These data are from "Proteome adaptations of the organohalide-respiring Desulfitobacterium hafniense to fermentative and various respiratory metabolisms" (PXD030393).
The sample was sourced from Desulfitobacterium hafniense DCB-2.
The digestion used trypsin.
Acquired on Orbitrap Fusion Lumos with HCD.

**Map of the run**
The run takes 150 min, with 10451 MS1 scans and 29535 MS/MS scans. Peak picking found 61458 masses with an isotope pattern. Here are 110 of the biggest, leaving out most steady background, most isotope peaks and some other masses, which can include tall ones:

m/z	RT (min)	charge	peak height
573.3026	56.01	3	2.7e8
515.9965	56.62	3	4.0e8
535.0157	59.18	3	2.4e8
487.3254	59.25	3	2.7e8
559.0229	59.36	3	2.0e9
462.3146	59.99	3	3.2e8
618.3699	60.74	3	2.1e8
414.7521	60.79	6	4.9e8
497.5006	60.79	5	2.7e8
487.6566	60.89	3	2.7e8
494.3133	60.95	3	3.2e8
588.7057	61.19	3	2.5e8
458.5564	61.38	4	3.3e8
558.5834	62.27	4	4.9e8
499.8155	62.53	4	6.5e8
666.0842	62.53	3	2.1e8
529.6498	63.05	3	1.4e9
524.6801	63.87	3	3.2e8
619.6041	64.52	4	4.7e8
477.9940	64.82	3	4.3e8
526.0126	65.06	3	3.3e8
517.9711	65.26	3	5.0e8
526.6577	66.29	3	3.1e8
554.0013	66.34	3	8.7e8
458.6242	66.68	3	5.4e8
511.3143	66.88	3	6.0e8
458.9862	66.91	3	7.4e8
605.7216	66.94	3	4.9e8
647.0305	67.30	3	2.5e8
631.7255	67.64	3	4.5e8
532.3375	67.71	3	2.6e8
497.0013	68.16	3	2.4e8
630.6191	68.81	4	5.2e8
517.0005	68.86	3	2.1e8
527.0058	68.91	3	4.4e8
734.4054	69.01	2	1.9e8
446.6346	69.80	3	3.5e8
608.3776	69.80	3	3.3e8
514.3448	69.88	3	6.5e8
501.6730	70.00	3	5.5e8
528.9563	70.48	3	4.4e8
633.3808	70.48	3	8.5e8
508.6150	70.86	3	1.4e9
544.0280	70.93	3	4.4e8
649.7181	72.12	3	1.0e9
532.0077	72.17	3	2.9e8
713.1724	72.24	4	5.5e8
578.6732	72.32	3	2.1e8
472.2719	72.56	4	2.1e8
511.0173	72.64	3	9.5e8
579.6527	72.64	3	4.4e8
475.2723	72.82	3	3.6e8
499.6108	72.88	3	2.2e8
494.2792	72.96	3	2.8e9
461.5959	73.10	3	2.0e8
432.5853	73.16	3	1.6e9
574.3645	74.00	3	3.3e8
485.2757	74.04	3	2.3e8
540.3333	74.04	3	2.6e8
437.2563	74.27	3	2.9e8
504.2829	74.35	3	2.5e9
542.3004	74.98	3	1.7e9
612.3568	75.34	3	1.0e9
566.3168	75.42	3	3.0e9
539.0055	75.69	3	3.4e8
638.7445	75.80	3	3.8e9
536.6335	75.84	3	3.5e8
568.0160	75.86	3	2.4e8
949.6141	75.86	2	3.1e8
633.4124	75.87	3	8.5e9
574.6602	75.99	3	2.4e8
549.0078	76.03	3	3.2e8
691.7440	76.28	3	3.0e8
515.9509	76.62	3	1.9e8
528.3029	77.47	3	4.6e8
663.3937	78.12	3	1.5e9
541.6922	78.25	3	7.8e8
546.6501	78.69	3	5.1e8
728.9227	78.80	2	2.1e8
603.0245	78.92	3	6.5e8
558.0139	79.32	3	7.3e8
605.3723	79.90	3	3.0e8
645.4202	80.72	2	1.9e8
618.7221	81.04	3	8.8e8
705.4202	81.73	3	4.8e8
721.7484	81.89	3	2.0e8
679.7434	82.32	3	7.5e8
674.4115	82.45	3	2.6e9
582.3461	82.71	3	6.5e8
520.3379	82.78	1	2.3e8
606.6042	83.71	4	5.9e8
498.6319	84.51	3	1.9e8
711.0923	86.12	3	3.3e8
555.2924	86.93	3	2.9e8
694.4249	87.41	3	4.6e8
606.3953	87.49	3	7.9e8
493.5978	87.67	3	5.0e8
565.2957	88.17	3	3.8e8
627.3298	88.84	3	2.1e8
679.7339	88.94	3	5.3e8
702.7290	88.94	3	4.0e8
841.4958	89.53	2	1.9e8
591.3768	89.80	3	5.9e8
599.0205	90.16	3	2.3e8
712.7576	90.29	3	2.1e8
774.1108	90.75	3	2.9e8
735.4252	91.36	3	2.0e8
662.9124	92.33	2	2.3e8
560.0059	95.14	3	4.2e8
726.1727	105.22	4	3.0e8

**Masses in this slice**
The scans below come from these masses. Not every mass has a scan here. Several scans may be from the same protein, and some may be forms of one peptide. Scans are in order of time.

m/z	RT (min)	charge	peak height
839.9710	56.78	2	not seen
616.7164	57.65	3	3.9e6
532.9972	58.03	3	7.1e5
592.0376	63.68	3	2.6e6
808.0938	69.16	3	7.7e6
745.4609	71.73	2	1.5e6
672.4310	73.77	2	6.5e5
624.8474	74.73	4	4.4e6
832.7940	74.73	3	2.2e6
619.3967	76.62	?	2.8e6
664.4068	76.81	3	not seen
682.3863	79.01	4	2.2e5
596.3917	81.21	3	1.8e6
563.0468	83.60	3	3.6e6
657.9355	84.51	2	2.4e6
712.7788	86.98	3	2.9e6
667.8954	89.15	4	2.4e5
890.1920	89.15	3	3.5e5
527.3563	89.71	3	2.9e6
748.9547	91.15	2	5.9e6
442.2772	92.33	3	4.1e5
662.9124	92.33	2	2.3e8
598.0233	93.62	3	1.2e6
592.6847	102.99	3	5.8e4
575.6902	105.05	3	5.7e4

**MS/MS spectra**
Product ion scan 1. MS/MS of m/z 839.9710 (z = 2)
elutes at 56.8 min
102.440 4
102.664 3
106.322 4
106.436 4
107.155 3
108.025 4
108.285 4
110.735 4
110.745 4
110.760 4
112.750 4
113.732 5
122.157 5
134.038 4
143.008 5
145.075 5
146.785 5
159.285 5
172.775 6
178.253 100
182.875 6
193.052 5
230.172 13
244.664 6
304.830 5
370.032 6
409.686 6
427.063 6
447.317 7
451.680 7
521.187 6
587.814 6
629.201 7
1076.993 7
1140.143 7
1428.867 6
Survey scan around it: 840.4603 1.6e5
Labelled peaks: none made
Candidate: unknown

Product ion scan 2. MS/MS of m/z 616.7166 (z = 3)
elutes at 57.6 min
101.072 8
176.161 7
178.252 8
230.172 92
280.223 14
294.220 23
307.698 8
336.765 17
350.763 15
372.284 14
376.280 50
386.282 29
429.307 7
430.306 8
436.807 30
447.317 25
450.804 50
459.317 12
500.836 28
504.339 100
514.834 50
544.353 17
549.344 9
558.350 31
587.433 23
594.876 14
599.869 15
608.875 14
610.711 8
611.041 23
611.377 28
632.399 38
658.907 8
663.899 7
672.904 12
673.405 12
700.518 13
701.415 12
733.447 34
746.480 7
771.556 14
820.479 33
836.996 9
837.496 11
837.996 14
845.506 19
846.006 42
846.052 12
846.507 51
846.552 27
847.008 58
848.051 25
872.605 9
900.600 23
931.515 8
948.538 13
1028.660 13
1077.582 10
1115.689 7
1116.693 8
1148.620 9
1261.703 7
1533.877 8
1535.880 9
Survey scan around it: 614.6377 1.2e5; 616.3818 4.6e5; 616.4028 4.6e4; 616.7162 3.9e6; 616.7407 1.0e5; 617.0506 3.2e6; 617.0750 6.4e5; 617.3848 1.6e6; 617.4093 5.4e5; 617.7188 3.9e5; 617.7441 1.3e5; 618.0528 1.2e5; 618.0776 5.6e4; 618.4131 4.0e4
Labelled peaks:
y1 +K(+229.16): 376.28
y2 +A: 447.32
y3 +G: 504.34
y4 +Q: 632.40
y5 +T: 733.45
y6 +S: 820.48
y7 +Q: 948.54
y8 +E: 1077.58
y9 +A: 1148.62
y10 +L: 1261.70
b1 +(+229.16)-K(+229.16): 587.43
b1²⁺: 294.22
b2 +L: 700.52
b2²⁺: 350.76
b3 +A: 771.56
b3²⁺: 386.28
b4 +E: 900.60
b4²⁺: 450.80
b5 +Q: 1028.66
b5²⁺: 514.83
b6 +S: 1115.69
b6²⁺: 558.35
b7²⁺ +T: 608.88
b8²⁺ +Q: 672.90
b9²⁺ +G: 701.42
y2-H2O: 429.31
y7-NH3: 931.52
b6-H2O²⁺: 549.34
b7-H2O²⁺: 599.87
b8-H2O²⁺: 663.90
a4: 872.61
p-H2O³⁺: 610.71
p-NH3³⁺: 611.04
imm Q: 101.07
intact tag: 230.17
p-NH3³⁺+i: 611.38
b8²⁺+i: 673.41
b6+i: 1116.69
Candidate: (+229.16)-K(+229.16)LAEQSTQGAK(+229.16)
Probability correct: 99%

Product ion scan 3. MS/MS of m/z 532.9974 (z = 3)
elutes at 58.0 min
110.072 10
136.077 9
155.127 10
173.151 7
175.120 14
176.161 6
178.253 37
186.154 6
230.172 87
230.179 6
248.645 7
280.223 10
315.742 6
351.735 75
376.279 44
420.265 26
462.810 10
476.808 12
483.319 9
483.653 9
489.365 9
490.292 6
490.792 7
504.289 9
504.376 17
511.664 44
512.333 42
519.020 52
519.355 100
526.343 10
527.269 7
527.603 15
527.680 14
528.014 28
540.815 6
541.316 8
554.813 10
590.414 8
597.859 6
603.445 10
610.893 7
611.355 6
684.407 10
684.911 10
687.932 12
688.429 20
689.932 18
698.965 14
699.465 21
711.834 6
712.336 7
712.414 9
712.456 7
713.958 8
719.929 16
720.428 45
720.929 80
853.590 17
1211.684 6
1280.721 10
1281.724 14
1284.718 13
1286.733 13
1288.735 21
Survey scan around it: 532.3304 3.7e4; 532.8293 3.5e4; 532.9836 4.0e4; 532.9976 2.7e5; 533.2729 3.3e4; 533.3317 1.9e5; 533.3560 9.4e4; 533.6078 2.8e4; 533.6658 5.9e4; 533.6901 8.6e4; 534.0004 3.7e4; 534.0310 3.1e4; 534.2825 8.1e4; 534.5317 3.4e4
Labelled peaks:
y1 +K(+229.16): 376.28
y2 +I: 489.37
y3 +T: 590.41
b4²⁺: 504.29
b5²⁺ +T: 554.81
b6²⁺ +I: 611.36
intact tag: 230.17
Candidate: (+229.16)-K(+229.16)QM(+31.99)ETIK(+229.16)
Probability correct: 30%

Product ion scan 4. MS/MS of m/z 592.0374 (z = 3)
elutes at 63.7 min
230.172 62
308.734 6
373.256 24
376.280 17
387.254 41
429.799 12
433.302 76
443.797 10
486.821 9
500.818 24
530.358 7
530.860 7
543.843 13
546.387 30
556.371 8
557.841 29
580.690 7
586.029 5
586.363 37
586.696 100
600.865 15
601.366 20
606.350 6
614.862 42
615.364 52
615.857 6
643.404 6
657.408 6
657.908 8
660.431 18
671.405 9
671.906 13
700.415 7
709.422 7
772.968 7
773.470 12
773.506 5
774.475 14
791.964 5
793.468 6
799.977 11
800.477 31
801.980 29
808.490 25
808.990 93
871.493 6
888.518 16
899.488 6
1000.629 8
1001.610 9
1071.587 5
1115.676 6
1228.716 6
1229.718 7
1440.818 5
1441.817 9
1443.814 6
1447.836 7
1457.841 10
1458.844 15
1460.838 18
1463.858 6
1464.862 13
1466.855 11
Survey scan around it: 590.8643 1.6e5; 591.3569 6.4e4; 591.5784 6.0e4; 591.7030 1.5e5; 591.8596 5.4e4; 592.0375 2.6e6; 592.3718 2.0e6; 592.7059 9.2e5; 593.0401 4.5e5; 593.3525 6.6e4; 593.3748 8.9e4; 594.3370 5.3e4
Labelled peaks:
y1 +K(+229.16): 376.28
y2 +G: 433.30
y3 +L: 546.39
y4 +N: 660.43
y5 +N: 774.48
y6 +N: 888.52
y7 +I: 1001.61
b3 +(+229.16)-GK(+229.16)E: 773.51
b3²⁺: 387.25
b4²⁺ +I: 443.80
b5 +N: 1000.63
b5²⁺: 500.82
b6²⁺ +N: 557.84
b7 +N: 1228.72
b7²⁺: 614.86
b8²⁺ +L: 671.41
y4-NH3: 643.40
y6-NH3: 871.49
b7-NH3²⁺: 606.35
p-H2O³⁺: 586.03
p-NH3³⁺: 586.36
intact tag: 230.17
b7²⁺+i: 615.36
b8²⁺+i: 671.91
b7+i: 1229.72
Candidate: (+229.16)-GK(+229.16)EINNNLGK(+229.16)
Probability correct: 99%

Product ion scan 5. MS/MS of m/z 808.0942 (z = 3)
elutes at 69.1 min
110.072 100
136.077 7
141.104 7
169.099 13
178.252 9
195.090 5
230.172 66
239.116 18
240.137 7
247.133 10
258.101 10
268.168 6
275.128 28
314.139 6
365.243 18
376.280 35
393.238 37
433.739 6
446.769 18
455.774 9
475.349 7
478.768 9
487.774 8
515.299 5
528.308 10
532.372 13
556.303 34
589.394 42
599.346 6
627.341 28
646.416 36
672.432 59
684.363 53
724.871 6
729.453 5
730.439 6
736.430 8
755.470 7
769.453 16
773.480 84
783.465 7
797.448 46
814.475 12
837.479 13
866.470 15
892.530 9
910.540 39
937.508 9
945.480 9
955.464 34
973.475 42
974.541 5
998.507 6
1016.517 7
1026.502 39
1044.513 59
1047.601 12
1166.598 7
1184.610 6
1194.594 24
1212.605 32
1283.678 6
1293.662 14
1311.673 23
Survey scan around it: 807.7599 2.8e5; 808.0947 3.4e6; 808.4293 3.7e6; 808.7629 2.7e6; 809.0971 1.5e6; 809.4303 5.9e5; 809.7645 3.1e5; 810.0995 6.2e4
Labelled peaks: none made
Candidate: unassigned

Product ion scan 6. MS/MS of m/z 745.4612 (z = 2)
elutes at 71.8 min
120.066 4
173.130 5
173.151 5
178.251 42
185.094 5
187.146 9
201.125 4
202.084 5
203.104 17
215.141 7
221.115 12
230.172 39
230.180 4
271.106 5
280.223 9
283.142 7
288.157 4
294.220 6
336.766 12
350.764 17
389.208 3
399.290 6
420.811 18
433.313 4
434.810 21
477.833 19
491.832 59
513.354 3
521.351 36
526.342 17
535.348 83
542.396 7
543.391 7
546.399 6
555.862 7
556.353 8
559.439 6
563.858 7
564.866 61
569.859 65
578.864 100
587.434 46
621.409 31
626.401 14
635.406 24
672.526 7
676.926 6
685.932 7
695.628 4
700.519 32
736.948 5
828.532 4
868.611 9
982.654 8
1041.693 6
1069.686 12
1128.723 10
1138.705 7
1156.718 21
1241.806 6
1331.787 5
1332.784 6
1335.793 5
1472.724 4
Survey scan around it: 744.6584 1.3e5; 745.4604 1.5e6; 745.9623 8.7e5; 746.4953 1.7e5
Labelled peaks:
y1 +T: 120.07
y2 +T: 221.12
b1 +(+229.16)-K(+229.16): 587.43
b2 +L: 700.52
b4 +PA: 868.61
b5 +N: 982.65
b5²⁺: 491.83
b6 +S: 1069.69
b6²⁺: 535.35
b7 +S: 1156.72
b7²⁺: 578.86
b8²⁺ +L: 635.41
b9²⁺ +T: 685.93
y2-H2O: 203.10
b6-H2O²⁺: 526.34
b7-H2O: 1138.71
b7-H2O²⁺: 569.86
b8-H2O²⁺: 626.40
b9-H2O²⁺: 676.93
a1: 559.44
a2: 672.53
a6: 1041.69
a7: 1128.72
p-NH3²⁺: 736.95
internal SL-CO: 173.13
internal LT-CO: 187.15
internal SL: 201.13
internal NS: 202.08
internal LT: 215.14
internal PAN: 283.14
internal SSL: 288.16
internal SSLT: 389.21
intact tag: 230.17
Candidate: (+229.16)-K(+229.16)LPANSSLTT
Probability correct: 98%

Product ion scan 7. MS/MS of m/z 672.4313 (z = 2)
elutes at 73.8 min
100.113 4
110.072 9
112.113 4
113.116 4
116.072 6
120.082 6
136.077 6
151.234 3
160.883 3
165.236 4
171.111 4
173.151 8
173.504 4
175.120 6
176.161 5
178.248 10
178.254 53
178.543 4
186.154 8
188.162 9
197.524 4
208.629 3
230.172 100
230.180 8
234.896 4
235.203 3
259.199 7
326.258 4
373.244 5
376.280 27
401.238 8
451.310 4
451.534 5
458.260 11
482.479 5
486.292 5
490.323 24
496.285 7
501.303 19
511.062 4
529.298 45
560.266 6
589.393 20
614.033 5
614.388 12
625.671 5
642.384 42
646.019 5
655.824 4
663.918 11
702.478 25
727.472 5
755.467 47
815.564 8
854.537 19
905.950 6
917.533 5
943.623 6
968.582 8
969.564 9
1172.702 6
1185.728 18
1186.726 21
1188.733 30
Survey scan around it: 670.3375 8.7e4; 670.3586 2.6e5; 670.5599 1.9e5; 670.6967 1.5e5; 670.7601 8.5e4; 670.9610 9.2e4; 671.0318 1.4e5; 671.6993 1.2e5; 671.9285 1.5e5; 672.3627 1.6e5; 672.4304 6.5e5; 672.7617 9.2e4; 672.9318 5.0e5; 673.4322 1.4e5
Labelled peaks:
y1 +K(+229.16): 376.28
y2 +N: 490.32
y3 +V: 589.39
y4 +L: 702.48
y5 +I: 815.56
y7 +GA: 943.62
b2 +(+229.16)-GN: 401.24
b3 +G: 458.26
b4 +A: 529.30
b5 +I: 642.38
b6 +L: 755.47
b7 +V: 854.54
b8 +N: 968.58
a1: 259.20
a2: 373.24
a4: 501.30
a5: 614.39
a6: 727.47
p-NH3²⁺: 663.92
intact tag: 230.17
Candidate: (+229.16)-GNGAILVNK(+229.16)
Probability correct: 99%

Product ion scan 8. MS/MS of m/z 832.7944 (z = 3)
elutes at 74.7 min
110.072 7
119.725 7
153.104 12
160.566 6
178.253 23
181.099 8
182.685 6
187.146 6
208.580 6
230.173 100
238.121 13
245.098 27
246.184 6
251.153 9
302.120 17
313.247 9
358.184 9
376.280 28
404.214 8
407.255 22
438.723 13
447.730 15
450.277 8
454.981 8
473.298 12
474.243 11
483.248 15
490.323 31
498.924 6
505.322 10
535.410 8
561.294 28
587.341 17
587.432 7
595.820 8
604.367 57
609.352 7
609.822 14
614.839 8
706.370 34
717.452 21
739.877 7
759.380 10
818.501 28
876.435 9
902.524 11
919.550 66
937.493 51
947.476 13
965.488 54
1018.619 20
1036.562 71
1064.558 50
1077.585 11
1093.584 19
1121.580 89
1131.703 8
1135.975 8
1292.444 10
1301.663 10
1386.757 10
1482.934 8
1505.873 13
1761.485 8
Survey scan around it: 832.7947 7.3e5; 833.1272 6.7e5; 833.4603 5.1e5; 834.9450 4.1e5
Labelled peaks:
y1 +K(+229.16): 376.28
y2 +N: 490.32
y3 +N: 604.37
y4 +L: 717.45
y5 +T: 818.50
y6 +T: 919.55
y7 +V: 1018.62
y8 +L: 1131.70
b2 +IH: 251.15
b3 +R: 407.26
b6 +PSD: 706.37
b7²⁺ +T: 404.21
b8²⁺ +S: 447.73
b9 +A: 965.49
b9²⁺: 483.25
b10 +V: 1064.56
b11 +G: 1121.58
b11²⁺: 561.29
b12²⁺ +P: 609.82
b14²⁺ +M(+15.99)L: 739.88
y2-NH3: 473.30
y3-NH3: 587.34
y6-NH3: 902.52
y18-H2O²⁺: 1036.56
b8-H2O: 876.44
b8-H2O²⁺: 438.72
b9-H2O: 947.48
b9-H2O²⁺: 474.24
b13-CH4SO: 1301.66
a9: 937.49
a11: 1093.58
internal PM(+15.99): 245.10
internal GPM(+15.99): 302.12
internal PM(+15.99)L: 358.18
imm H: 110.07
intact tag: 230.17
Candidate: IHRPSDTSAVGPM(+15.99)LVTTLNNK(+229.16)
Probability correct: 98%

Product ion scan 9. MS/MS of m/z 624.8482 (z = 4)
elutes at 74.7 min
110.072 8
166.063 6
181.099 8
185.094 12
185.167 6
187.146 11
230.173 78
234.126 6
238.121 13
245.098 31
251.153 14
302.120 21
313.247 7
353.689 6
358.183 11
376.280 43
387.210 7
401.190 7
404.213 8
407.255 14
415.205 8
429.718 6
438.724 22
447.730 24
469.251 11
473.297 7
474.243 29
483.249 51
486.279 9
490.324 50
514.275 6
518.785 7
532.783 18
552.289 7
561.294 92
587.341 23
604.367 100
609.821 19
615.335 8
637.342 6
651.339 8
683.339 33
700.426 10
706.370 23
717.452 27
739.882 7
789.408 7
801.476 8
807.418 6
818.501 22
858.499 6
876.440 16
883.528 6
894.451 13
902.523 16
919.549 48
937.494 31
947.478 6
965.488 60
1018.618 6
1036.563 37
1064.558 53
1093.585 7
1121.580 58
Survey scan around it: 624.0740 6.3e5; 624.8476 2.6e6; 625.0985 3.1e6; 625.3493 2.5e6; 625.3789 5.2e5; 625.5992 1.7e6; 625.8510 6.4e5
The same neutral mass as scan 8, in a different charge state and at about the same time. The peaks in common include scan 8's b14²⁺, y1, y2, y3, y4, y5, y6 and y7.
Labelled peaks:
y1 +K(+229.16): 376.28
y2 +N: 490.32
y3 +N: 604.37
y4 +L: 717.45
y5 +T: 818.50
y6 +T: 919.55
y7 +V: 1018.62
b2 +IH: 251.15
b3 +R: 407.26
b6 +PSD: 706.37
b6²⁺: 353.69
b7 +T: 807.42
b7²⁺: 404.21
b8 +S: 894.45
b8²⁺: 447.73
b9 +A: 965.49
b9²⁺: 483.25
b10 +V: 1064.56
b10²⁺: 532.78
b11 +G: 1121.58
b11²⁺: 561.29
b12²⁺ +P: 609.82
b13²⁺ +M(+15.99): 683.34
b14²⁺ +L: 739.88
y2-NH3: 473.30
y3-NH3: 587.34
y4-NH3: 700.43
y5-NH3: 801.48
y6-NH3: 902.52
y18-H2O²⁺: 1036.56
b8-H2O: 876.44
b8-H2O²⁺: 438.72
b9-H2O: 947.48
b9-H2O²⁺: 474.24
b11-H2O²⁺: 552.29
a9: 937.49
a11: 1093.59
internal PS: 185.09
internal PM(+15.99): 245.10
internal GPM(+15.99): 302.12
internal PM(+15.99)L: 358.18
internal VGPM(+15.99): 401.19
internal GPM(+15.99)L: 415.21
imm H: 110.07
intact tag: 230.17
Candidate: IHRPSDTSAVGPM(+15.99)LVTTLNNK(+229.16)
Probability correct: 98%

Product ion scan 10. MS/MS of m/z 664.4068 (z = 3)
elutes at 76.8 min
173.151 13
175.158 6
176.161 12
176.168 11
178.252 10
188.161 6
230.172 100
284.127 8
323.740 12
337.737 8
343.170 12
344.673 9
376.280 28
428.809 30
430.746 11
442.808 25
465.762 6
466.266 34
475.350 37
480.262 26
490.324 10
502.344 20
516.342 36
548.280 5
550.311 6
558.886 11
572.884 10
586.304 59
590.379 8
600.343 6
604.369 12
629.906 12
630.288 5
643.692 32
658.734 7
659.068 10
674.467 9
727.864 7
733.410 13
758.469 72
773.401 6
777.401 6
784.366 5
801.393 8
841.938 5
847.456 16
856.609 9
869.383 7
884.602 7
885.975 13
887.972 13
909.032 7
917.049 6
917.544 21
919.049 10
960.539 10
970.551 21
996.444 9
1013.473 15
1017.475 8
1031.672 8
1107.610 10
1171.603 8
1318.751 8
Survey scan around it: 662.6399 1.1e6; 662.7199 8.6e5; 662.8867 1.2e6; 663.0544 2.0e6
Labelled peaks:
y1 +K(+229.16): 376.28
y2 +N: 490.32
y3 +N: 604.37
y4 +Q(+0.98): 733.41
y5 +N: 847.46
y6 +L: 960.54
y7 +F: 1107.61
b2 +(+229.16)-SK(+229.16): 674.47
b2²⁺: 337.74
b4 +PI: 884.60
b4²⁺: 442.81
b5 +F: 1031.67
b5²⁺: 516.34
b6²⁺ +L: 572.88
b7²⁺ +N: 629.91
a4: 856.61
p-NH3³⁺: 658.73
intact tag: 230.17
p-NH3³⁺+i: 659.07
Candidate: (+229.16)-SK(+229.16)PIFLNQ(+0.98)NNK(+229.16)
Probability correct: 98%

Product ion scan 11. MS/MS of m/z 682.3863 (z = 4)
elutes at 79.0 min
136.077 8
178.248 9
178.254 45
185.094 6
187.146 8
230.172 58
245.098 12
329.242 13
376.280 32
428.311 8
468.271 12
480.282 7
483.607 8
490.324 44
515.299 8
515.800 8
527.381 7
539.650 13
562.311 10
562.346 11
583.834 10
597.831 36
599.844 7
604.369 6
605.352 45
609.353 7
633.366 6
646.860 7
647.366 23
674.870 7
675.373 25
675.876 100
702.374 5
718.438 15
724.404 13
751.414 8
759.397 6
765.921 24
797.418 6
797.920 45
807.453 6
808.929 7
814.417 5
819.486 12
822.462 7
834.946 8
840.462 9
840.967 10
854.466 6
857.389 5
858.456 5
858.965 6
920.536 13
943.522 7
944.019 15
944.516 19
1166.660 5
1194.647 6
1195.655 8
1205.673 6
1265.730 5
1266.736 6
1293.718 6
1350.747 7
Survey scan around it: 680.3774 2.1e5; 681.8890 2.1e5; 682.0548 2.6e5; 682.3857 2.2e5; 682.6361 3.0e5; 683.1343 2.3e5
Labelled peaks:
y1 +K(+229.16): 376.28
y2 +N: 490.32
y3 +N(+0.98): 605.35
y4 +L: 718.44
y5 +T: 819.49
y6 +T: 920.54
b6²⁺: 468.27
b8²⁺ +TS: 562.31
b9 +A: 1194.65
b9²⁺: 597.83
b10 +V: 1293.72
b10²⁺: 647.37
b11 +G: 1350.75
b11²⁺: 675.88
b12²⁺ +P: 724.40
b13²⁺ +M(+15.99): 797.92
b14²⁺ +L: 854.47
a9: 1166.66
a10: 1265.73
internal PS: 185.09
internal PM(+15.99): 245.10
intact tag: 230.17
b9+i: 1195.66
a10+i: 1266.74
Candidate: (+229.16)-IHRPSDTSAVGPM(+15.99)LVTTLN(+0.98)NK(+229.16)
Probability correct: 98%

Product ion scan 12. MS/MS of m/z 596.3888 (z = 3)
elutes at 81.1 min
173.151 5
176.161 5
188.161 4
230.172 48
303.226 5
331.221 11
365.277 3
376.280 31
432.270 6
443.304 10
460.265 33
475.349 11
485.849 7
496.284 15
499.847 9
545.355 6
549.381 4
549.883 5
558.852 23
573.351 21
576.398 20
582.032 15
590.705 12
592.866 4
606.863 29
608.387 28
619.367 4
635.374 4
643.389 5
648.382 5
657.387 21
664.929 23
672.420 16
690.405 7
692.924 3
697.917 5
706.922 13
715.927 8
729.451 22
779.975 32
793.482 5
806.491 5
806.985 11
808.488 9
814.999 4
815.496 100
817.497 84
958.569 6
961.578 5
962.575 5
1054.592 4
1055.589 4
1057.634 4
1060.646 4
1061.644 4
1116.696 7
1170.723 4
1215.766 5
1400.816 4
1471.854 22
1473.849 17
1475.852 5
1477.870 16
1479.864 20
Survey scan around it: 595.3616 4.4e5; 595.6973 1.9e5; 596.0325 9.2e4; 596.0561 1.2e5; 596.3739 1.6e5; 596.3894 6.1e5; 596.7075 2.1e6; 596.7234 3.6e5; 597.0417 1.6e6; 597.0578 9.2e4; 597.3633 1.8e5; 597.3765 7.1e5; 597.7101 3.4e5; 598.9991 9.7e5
Labelled peaks:
y1 +K(+229.16): 376.28
y3 +Q(+0.98)N: 619.37
y4 +A: 690.41
b5²⁺: 443.30
b6²⁺ +L: 499.85
b7²⁺ +V: 549.38
intact tag: 230.17
b7²⁺+i: 549.88
Candidate: (+229.16)-K(+229.16)GLAGLVAQ(+0.98)NK(+229.16)
Probability correct: 25%
Other possibilities: (+229.16)-K(+229.16)GLAGLVAQN(+0.98)K(+229.16) [20%]

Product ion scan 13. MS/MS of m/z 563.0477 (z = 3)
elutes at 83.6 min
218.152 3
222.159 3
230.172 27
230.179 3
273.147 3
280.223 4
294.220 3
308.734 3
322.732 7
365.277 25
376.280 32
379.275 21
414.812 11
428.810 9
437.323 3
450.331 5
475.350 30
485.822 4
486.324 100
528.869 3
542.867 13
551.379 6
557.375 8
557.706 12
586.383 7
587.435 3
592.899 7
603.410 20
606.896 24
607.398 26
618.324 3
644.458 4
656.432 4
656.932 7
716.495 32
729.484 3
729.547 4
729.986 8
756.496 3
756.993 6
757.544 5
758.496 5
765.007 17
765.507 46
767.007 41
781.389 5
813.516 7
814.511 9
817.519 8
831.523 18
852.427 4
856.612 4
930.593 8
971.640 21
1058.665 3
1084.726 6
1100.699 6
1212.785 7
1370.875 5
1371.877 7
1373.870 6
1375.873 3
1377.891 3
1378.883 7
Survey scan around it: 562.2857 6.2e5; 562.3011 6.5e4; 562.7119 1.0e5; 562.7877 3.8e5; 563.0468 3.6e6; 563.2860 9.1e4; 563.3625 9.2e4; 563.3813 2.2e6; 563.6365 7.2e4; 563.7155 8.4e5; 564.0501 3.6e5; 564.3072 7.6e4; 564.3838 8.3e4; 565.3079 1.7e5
Labelled peaks:
y1 +K(+229.16): 376.28
y2 +V: 475.35
y3 +Q: 603.41
y4 +L: 716.50
y5 +D: 831.52
y6 +V: 930.59
y8 +GL: 1100.70
b1 +(+229.16)-K(+229.16): 587.44
b1²⁺: 294.22
b2 +G: 644.46
b2²⁺: 322.73
b3 +L: 757.54
b3²⁺: 379.28
b4 +V: 856.61
b4²⁺: 428.81
b5 +D: 971.64
b5²⁺: 486.32
b6 +L: 1084.73
b6²⁺: 542.87
b7 +Q: 1212.79
b7²⁺: 606.90
b8²⁺ +V: 656.43
y3-NH3: 586.38
y5-H2O: 813.52
a3: 729.55
p-NH3³⁺: 557.38
intact tag: 230.17
p-NH3³⁺+i: 557.71
b7²⁺+i: 607.40
Candidate: (+229.16)-K(+229.16)GLVDLQVK(+229.16)
Probability correct: 99%

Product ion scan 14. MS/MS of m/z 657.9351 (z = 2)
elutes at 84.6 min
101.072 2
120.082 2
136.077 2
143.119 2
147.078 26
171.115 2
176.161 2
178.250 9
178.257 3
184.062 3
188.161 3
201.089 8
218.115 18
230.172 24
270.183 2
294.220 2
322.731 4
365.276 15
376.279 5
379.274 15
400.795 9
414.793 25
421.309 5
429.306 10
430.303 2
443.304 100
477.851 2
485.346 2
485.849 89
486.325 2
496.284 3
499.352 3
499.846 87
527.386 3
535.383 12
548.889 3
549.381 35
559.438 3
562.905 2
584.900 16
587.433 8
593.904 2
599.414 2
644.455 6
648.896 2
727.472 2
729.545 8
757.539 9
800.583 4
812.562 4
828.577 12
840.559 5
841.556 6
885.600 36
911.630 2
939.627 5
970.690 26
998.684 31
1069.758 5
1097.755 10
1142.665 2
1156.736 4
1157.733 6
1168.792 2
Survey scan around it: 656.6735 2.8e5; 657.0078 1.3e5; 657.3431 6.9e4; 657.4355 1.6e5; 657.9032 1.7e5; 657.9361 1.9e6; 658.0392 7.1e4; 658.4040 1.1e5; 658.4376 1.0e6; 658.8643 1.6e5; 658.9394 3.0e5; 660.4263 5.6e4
Labelled peaks:
y1 +Q: 147.08
y2 +A: 218.12
b1 +(+229.16)-K(+229.16): 587.43
b2 +G: 644.46
b3 +L: 757.54
b4 +A: 828.58
b4²⁺: 414.79
b5 +G: 885.60
b5²⁺: 443.30
b6 +L: 998.68
b6²⁺: 499.85
b7 +V: 1097.76
b7²⁺: 549.38
b8 +A: 1168.79
b8²⁺: 584.90
y2-NH3: 201.09
a1: 559.44
a3: 729.55
a4: 800.58
a6: 970.69
a7: 1069.76
internal GL-CO: 143.12
internal GL: 171.12
internal GLV: 270.18
imm Q: 101.07
intact tag: 230.17
Candidate: (+229.16)-K(+229.16)GLAGLVAQ
Probability correct: 99%

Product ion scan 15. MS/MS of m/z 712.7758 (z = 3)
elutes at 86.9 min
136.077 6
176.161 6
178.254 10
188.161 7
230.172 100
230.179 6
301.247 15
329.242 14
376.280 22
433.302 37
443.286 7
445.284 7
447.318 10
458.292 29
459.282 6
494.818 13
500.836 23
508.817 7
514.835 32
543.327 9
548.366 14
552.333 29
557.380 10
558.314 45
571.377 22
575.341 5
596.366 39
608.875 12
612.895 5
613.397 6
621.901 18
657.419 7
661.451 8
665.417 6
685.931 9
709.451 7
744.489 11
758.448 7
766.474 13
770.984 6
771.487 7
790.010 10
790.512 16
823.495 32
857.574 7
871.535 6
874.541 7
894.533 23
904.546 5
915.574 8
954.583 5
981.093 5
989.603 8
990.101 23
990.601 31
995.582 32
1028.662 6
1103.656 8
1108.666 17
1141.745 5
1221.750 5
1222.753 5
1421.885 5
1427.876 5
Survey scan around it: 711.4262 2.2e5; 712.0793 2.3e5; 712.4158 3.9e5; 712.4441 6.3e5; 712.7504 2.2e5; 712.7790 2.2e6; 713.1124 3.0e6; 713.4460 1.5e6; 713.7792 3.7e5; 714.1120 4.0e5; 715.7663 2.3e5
Labelled peaks:
y1 +K(+229.16): 376.28
y2 +G: 433.30
y3 +Y: 596.37
y4 +I: 709.45
y5 +G: 766.47
y6 +G: 823.50
y7 +A: 894.53
y8 +T: 995.58
y9 +I: 1108.67
y10 +I: 1221.75
y11²⁺ +K(+229.16): 790.01
y13²⁺ +ND: 904.55
b1 +(+229.16)-V: 329.24
b2 +N: 443.29
b3 +D: 558.31
b4 +K(+229.16): 915.57
b4²⁺: 458.29
b5 +I: 1028.66
b5²⁺: 514.84
b6 +I: 1141.75
b6²⁺: 571.38
b7²⁺ +T: 621.90
b8²⁺ +A: 657.42
b9²⁺ +G: 685.93
b10 +G: 1427.88
b11²⁺ +I: 770.98
b7-H2O²⁺: 612.90
a1: 301.25
imm Y: 136.08
intact tag: 230.17
b7-H2O²⁺+i: 613.40
b11²⁺+i: 771.49
y11²⁺+i: 790.51
y10+i: 1222.75
Candidate: (+229.16)-VNDK(+229.16)IITAGGIYGK(+229.16)
Probability correct: 99%

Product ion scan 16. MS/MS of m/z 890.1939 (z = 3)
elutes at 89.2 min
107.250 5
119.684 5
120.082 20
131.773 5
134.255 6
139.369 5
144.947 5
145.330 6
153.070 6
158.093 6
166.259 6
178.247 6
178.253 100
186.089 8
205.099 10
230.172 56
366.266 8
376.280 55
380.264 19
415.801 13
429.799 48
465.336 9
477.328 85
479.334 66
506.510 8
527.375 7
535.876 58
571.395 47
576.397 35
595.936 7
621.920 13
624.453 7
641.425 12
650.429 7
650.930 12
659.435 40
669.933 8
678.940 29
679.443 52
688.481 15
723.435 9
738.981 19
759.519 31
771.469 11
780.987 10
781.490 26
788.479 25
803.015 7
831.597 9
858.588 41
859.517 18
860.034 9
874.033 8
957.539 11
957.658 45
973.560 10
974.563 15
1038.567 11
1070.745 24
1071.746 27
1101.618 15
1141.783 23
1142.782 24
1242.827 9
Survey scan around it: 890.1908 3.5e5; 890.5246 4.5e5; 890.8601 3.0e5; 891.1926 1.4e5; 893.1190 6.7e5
Labelled peaks:
y1 +K(+229.16): 376.28
y2 +T: 477.33
y3 +V: 576.40
y4 +M(+15.99): 723.44
b2 +(+229.16)-TK(+229.16): 688.48
b3 +A: 759.52
b3²⁺: 380.26
b4 +V: 858.59
b4²⁺: 429.80
b5 +V: 957.66
b5²⁺: 479.33
b6 +L: 1070.75
b6²⁺: 535.88
b7 +A: 1141.78
b7²⁺: 571.40
b8 +T: 1242.83
b8²⁺: 621.92
b9²⁺ +G: 650.43
b10²⁺ +G: 678.94
b12²⁺ +FG: 780.99
b16²⁺: 973.56
y4-CH4SO: 659.44
y5-CH4SO: 788.48
y6-CH4SO: 859.52
y9-CH4SO: 1101.62
b9-H2O²⁺: 641.43
b10-H2O²⁺: 669.93
b17-NH3²⁺: 1038.57
internal AN-CO: 158.09
internal AN: 186.09
internal GF: 205.10
imm F: 120.08
intact tag: 230.17
b6+i: 1071.75
b7+i: 1142.78
Candidate: (+229.16)-TK(+229.16)AVVLATGGFGANAEM(+15.99)VTK(+229.16)
Probability correct: 99%

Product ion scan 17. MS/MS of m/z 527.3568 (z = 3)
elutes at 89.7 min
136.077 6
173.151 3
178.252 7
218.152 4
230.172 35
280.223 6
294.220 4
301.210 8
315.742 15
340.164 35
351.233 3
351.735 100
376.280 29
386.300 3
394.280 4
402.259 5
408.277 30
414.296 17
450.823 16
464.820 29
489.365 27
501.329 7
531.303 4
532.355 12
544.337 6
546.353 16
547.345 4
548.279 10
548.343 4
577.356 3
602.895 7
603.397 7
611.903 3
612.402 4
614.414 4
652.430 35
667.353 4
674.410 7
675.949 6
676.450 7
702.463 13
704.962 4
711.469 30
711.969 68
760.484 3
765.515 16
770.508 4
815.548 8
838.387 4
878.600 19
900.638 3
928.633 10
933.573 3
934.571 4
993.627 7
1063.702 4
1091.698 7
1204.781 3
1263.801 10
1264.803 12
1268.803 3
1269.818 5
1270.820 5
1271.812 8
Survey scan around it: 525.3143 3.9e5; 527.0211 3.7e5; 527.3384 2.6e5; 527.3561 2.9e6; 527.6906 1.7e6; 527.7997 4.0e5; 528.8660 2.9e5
Labelled peaks:
y1 +K(+229.16): 376.28
y2 +L: 489.37
y3 +Y: 652.43
y4 +L: 765.52
y5 +L: 878.60
y6 +D: 993.63
b1²⁺ +(+229.16)-K(+229.16): 294.22
b2 +D: 702.46
b2²⁺: 351.74
b3 +L: 815.55
b3²⁺: 408.28
b4 +L: 928.63
b4²⁺: 464.82
b5 +Y: 1091.70
b5²⁺: 546.35
b6 +L: 1204.78
b6²⁺: 602.90
a4: 900.64
a5: 1063.70
imm Y: 136.08
intact tag: 230.17
b6²⁺+i: 603.40
Candidate: (+229.16)-K(+229.16)DLLYLK(+229.16)
Probability correct: 90%

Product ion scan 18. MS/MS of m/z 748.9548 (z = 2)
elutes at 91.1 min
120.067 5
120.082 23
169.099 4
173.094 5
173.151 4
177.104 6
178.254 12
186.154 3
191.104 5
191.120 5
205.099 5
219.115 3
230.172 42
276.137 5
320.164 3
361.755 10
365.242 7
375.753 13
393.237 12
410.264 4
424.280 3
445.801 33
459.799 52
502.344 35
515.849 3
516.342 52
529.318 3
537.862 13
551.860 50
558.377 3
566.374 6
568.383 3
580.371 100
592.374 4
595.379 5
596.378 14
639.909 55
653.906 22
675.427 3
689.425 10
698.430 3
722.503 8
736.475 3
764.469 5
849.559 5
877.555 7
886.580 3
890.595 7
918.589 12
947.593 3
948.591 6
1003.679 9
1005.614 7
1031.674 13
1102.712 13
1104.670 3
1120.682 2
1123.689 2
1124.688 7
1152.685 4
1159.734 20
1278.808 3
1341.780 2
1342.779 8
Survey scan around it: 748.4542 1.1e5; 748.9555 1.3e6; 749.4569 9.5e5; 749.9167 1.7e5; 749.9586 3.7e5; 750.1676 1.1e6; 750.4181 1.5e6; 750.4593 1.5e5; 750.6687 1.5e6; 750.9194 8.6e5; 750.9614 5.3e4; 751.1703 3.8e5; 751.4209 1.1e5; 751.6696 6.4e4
Labelled peaks:
y1 +T: 120.07
y2 +A: 191.10
y9: 1104.67
b1 +(+229.16)-Y: 393.24
b4 +K(+229.16)PA: 918.59
b5 +L: 1031.67
b5²⁺: 516.34
b6 +A: 1102.71
b6²⁺: 551.86
b7 +G: 1159.73
b7²⁺: 580.37
b8²⁺ +F: 653.91
b9²⁺ +A: 689.43
y2-H2O: 173.09
y3-H2O: 320.16
a1: 365.24
a2: 722.50
a4: 890.60
a5: 1003.68
internal PA: 169.10
internal GF-CO: 177.10
internal FA-CO: 191.12
internal GF: 205.10
internal FA: 219.12
internal AGF: 276.14
imm F: 120.08
intact tag: 230.17
Candidate: (+229.16)-YK(+229.16)PALAGFAT
Probability correct: 99%

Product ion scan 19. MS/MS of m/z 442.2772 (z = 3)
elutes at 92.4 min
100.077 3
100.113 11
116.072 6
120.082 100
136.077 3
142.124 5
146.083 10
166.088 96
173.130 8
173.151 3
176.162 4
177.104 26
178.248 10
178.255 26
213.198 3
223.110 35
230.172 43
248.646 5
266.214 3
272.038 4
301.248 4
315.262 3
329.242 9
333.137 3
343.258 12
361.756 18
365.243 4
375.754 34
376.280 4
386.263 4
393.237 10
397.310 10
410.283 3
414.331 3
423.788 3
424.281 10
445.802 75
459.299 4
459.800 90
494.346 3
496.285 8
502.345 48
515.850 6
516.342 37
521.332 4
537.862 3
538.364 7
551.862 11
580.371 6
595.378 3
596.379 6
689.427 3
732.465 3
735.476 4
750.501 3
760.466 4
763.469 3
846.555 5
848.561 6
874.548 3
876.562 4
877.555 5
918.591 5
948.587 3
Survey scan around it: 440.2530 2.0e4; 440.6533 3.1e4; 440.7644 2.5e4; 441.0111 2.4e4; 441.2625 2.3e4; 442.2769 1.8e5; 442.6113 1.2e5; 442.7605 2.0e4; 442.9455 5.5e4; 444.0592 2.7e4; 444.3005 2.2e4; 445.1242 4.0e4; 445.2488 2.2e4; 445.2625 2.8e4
Compared with scan 18, the neutral mass is about 172.09 Da lighter. Recurring here: scan 18's b1, b4, b5²⁺, b6²⁺ and b7²⁺.
Labelled peaks:
y1 +F: 166.09
y2 +G: 223.11
b1 +(+229.16)-Y: 393.24
b2 +K(+229.16): 750.50
b2²⁺: 375.75
b3²⁺ +P: 424.28
b4 +A: 918.59
b4²⁺: 459.80
b5²⁺ +L: 516.34
b6²⁺ +A: 551.86
b7²⁺ +G: 580.37
a1: 365.24
imm F: 120.08
imm Y: 136.08
intact tag: 230.17
Candidate: (+229.16)-YK(+229.16)PALAGF
Probability correct: 99%

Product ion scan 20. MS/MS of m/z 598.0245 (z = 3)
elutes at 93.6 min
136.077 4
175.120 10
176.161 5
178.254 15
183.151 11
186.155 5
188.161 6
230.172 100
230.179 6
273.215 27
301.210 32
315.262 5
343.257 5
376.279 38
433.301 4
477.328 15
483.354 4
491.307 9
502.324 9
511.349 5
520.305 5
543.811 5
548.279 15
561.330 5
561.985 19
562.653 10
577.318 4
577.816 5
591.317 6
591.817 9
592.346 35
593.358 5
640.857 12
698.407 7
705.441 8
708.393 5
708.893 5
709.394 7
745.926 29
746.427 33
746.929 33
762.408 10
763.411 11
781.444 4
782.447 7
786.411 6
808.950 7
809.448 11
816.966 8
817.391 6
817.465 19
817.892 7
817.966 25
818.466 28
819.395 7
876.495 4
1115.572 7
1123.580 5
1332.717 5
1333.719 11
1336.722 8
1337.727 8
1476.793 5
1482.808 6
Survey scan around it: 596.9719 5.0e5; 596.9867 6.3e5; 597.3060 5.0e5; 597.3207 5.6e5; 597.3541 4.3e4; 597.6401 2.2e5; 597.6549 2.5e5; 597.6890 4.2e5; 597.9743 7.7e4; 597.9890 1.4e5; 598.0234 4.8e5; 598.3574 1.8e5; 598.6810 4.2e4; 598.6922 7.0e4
Labelled peaks:
y1 +K(+229.16): 376.28
y2 +T: 477.33
b1 +(+229.16)-I: 343.26
b5: 762.41
a1: 315.26
p-NH3³⁺: 592.35
intact tag: 230.17
Candidate: (+229.16)-IM(+31.99)AANLVNNITK(+229.16)
Probability correct: 40%

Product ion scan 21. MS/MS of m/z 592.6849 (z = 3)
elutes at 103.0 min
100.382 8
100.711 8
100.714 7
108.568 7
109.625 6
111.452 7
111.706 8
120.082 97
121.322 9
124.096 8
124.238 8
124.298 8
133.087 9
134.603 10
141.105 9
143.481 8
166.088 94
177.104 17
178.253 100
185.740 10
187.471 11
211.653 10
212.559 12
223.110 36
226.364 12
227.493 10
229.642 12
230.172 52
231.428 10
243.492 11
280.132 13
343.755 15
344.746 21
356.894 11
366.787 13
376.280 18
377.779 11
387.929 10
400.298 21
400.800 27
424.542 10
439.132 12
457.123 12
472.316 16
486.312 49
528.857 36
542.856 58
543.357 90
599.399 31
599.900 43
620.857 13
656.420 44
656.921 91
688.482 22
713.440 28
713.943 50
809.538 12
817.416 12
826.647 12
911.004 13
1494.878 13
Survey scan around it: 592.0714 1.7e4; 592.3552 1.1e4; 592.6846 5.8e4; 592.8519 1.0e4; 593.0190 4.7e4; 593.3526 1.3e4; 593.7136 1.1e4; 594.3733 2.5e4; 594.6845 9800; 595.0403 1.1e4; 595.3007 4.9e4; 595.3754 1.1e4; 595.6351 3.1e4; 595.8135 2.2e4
Labelled peaks:
y1 +F: 166.09
y2 +G: 223.11
y3 +G: 280.13
b2 +(+229.16)-TK(+229.16): 688.48
b2²⁺: 344.75
b4²⁺ +PW: 486.31
b5²⁺ +L: 542.86
b6²⁺ +L: 599.40
b7²⁺ +N: 656.42
b8²⁺ +N: 713.44
imm F: 120.08
intact tag: 230.17
b6²⁺+i: 599.90
Candidate: (+229.16)-TK(+229.16)PWLLNNAGGF
Probability correct: 99%

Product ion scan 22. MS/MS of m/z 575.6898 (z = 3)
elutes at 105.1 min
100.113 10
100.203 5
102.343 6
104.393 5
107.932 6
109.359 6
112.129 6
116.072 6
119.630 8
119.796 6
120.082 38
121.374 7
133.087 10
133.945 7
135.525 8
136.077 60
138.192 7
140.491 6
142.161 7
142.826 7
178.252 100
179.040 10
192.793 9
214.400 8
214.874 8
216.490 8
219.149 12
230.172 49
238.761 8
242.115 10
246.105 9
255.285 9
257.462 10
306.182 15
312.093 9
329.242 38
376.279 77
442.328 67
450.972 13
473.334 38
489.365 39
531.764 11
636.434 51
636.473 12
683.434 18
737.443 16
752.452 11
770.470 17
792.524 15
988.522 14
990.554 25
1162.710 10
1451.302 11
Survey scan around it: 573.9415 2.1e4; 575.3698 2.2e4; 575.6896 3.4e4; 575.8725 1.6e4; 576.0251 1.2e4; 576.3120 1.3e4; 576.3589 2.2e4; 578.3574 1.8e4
Labelled peaks:
y1 +K(+229.16): 376.28
y2 +I: 489.37
y3 +F: 636.43
y5 +GV: 792.52
b1 +(+229.16)-V: 329.24
b2 +L: 442.33
b4 +P(+15.99)Q: 683.43
b5 +S: 770.47
b7 +YG: 990.55
b5-H2O: 752.45
internal P(+15.99)Q: 242.12
imm F: 120.08
imm Y: 136.08
intact tag: 230.17
Candidate: (+229.16)-VLP(+15.99)QSYGVFIK(+229.16)
Probability correct: 75%

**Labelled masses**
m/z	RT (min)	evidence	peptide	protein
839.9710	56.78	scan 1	unlabelled	-
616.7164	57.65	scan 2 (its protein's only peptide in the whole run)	(+229.16)-K(+229.16)LAEQSTQGAK(+229.16)	Methyl-accepting chemotaxis sensory transducer (B8FVN3) (rests on one peptide)
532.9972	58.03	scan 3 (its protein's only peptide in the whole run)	(+229.16)-K(+229.16)QM(+31.99)ETIK(+229.16) (only a guess)	Periplasmic solute binding protein (B8FY06), if the peptide is right (rests on one peptide)
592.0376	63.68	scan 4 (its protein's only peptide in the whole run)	(+229.16)-GK(+229.16)EINNNLGK(+229.16)	Asp23/Gls24 family envelope stress response protein (B8FS66) (rests on one peptide)
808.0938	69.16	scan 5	unlabelled	-
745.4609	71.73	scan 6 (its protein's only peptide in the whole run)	(+229.16)-K(+229.16)LPANSSLTT	EamA domain-containing protein (B8G0R9) (rests on one peptide)
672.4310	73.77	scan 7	(+229.16)-GNGAILVNK(+229.16)	Urocanate reductase (B8FUP4)
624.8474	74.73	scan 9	IHRPSDTSAVGPM(+15.99)LVTTLNNK(+229.16)	Urocanate reductase (B8FUP4)
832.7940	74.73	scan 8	IHRPSDTSAVGPM(+15.99)LVTTLNNK(+229.16)	Urocanate reductase (B8FUP4)
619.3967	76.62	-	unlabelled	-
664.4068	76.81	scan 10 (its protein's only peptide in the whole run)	(+229.16)-SK(+229.16)PIFLNQ(+0.98)NNK(+229.16)	Superfamily I DNA/RNA helicase (B8FV53) (rests on one peptide)
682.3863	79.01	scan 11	(+229.16)-IHRPSDTSAVGPM(+15.99)LVTTLN(+0.98)NK(+229.16)	Urocanate reductase (B8FUP4)
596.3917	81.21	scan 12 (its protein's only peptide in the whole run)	(+229.16)-K(+229.16)GLAGLVAQ(+0.98)NK(+229.16) (only a guess)	Methyl-accepting chemotaxis sensory transducer (B8FVW4), if the peptide is right (rests on one peptide)
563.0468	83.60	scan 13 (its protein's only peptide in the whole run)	(+229.16)-K(+229.16)GLVDLQVK(+229.16)	Uncharacterized protein (B8FP39) (rests on one peptide)
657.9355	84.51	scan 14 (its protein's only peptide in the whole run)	(+229.16)-K(+229.16)GLAGLVAQ	Methyl-accepting chemotaxis sensory transducer (B8FVW4) (rests on one peptide)
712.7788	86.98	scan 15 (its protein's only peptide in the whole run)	(+229.16)-VNDK(+229.16)IITAGGIYGK(+229.16)	Preprotein translocase, YajC subunit (B8FQV1) (rests on one peptide)
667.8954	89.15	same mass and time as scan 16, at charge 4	(+229.16)-TK(+229.16)AVVLATGGFGANAEM(+15.99)VTK(+229.16)	Urocanate reductase (B8FUP4)
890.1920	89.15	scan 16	(+229.16)-TK(+229.16)AVVLATGGFGANAEM(+15.99)VTK(+229.16)	Urocanate reductase (B8FUP4)
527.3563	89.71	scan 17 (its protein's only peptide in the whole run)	(+229.16)-K(+229.16)DLLYLK(+229.16)	Uncharacterized protein (B8FV76) (rests on one peptide)
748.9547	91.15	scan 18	(+229.16)-YK(+229.16)PALAGFAT	Urocanate reductase (B8FUP4)
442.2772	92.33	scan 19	(+229.16)-YK(+229.16)PALAGF	Urocanate reductase (B8FUP4)
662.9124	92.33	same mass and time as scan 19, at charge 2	(+229.16)-YK(+229.16)PALAGF	Urocanate reductase (B8FUP4)
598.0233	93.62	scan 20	(+229.16)-IM(+31.99)AANLVNNITK(+229.16) (only a guess)	Uncharacterized protein (B8G2E8), if the peptide is right
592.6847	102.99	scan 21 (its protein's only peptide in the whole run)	(+229.16)-TK(+229.16)PWLLNNAGGF	Superfamily I DNA/RNA helicase (B8FV53) (rests on one peptide)
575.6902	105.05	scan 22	(+229.16)-VLP(+15.99)QSYGVFIK(+229.16) (uncertain)	Uncharacterized protein (B8G2E8), if the peptide is right

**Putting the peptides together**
- Scans 7, 8, 9, 11, 16, 18 and 19: 5 peptides of Urocanate reductase (Dhaf_4309, B8FUP4). These scans cover residues 161-181, 222-251 and 298-306 of its 598 residues.
- Scans 10 and 21: 2 peptides of Superfamily I DNA/RNA helicase (Dhaf_0634, B8FV53). These scans cover residues 500-510 and 783-794 of its 1584 residues.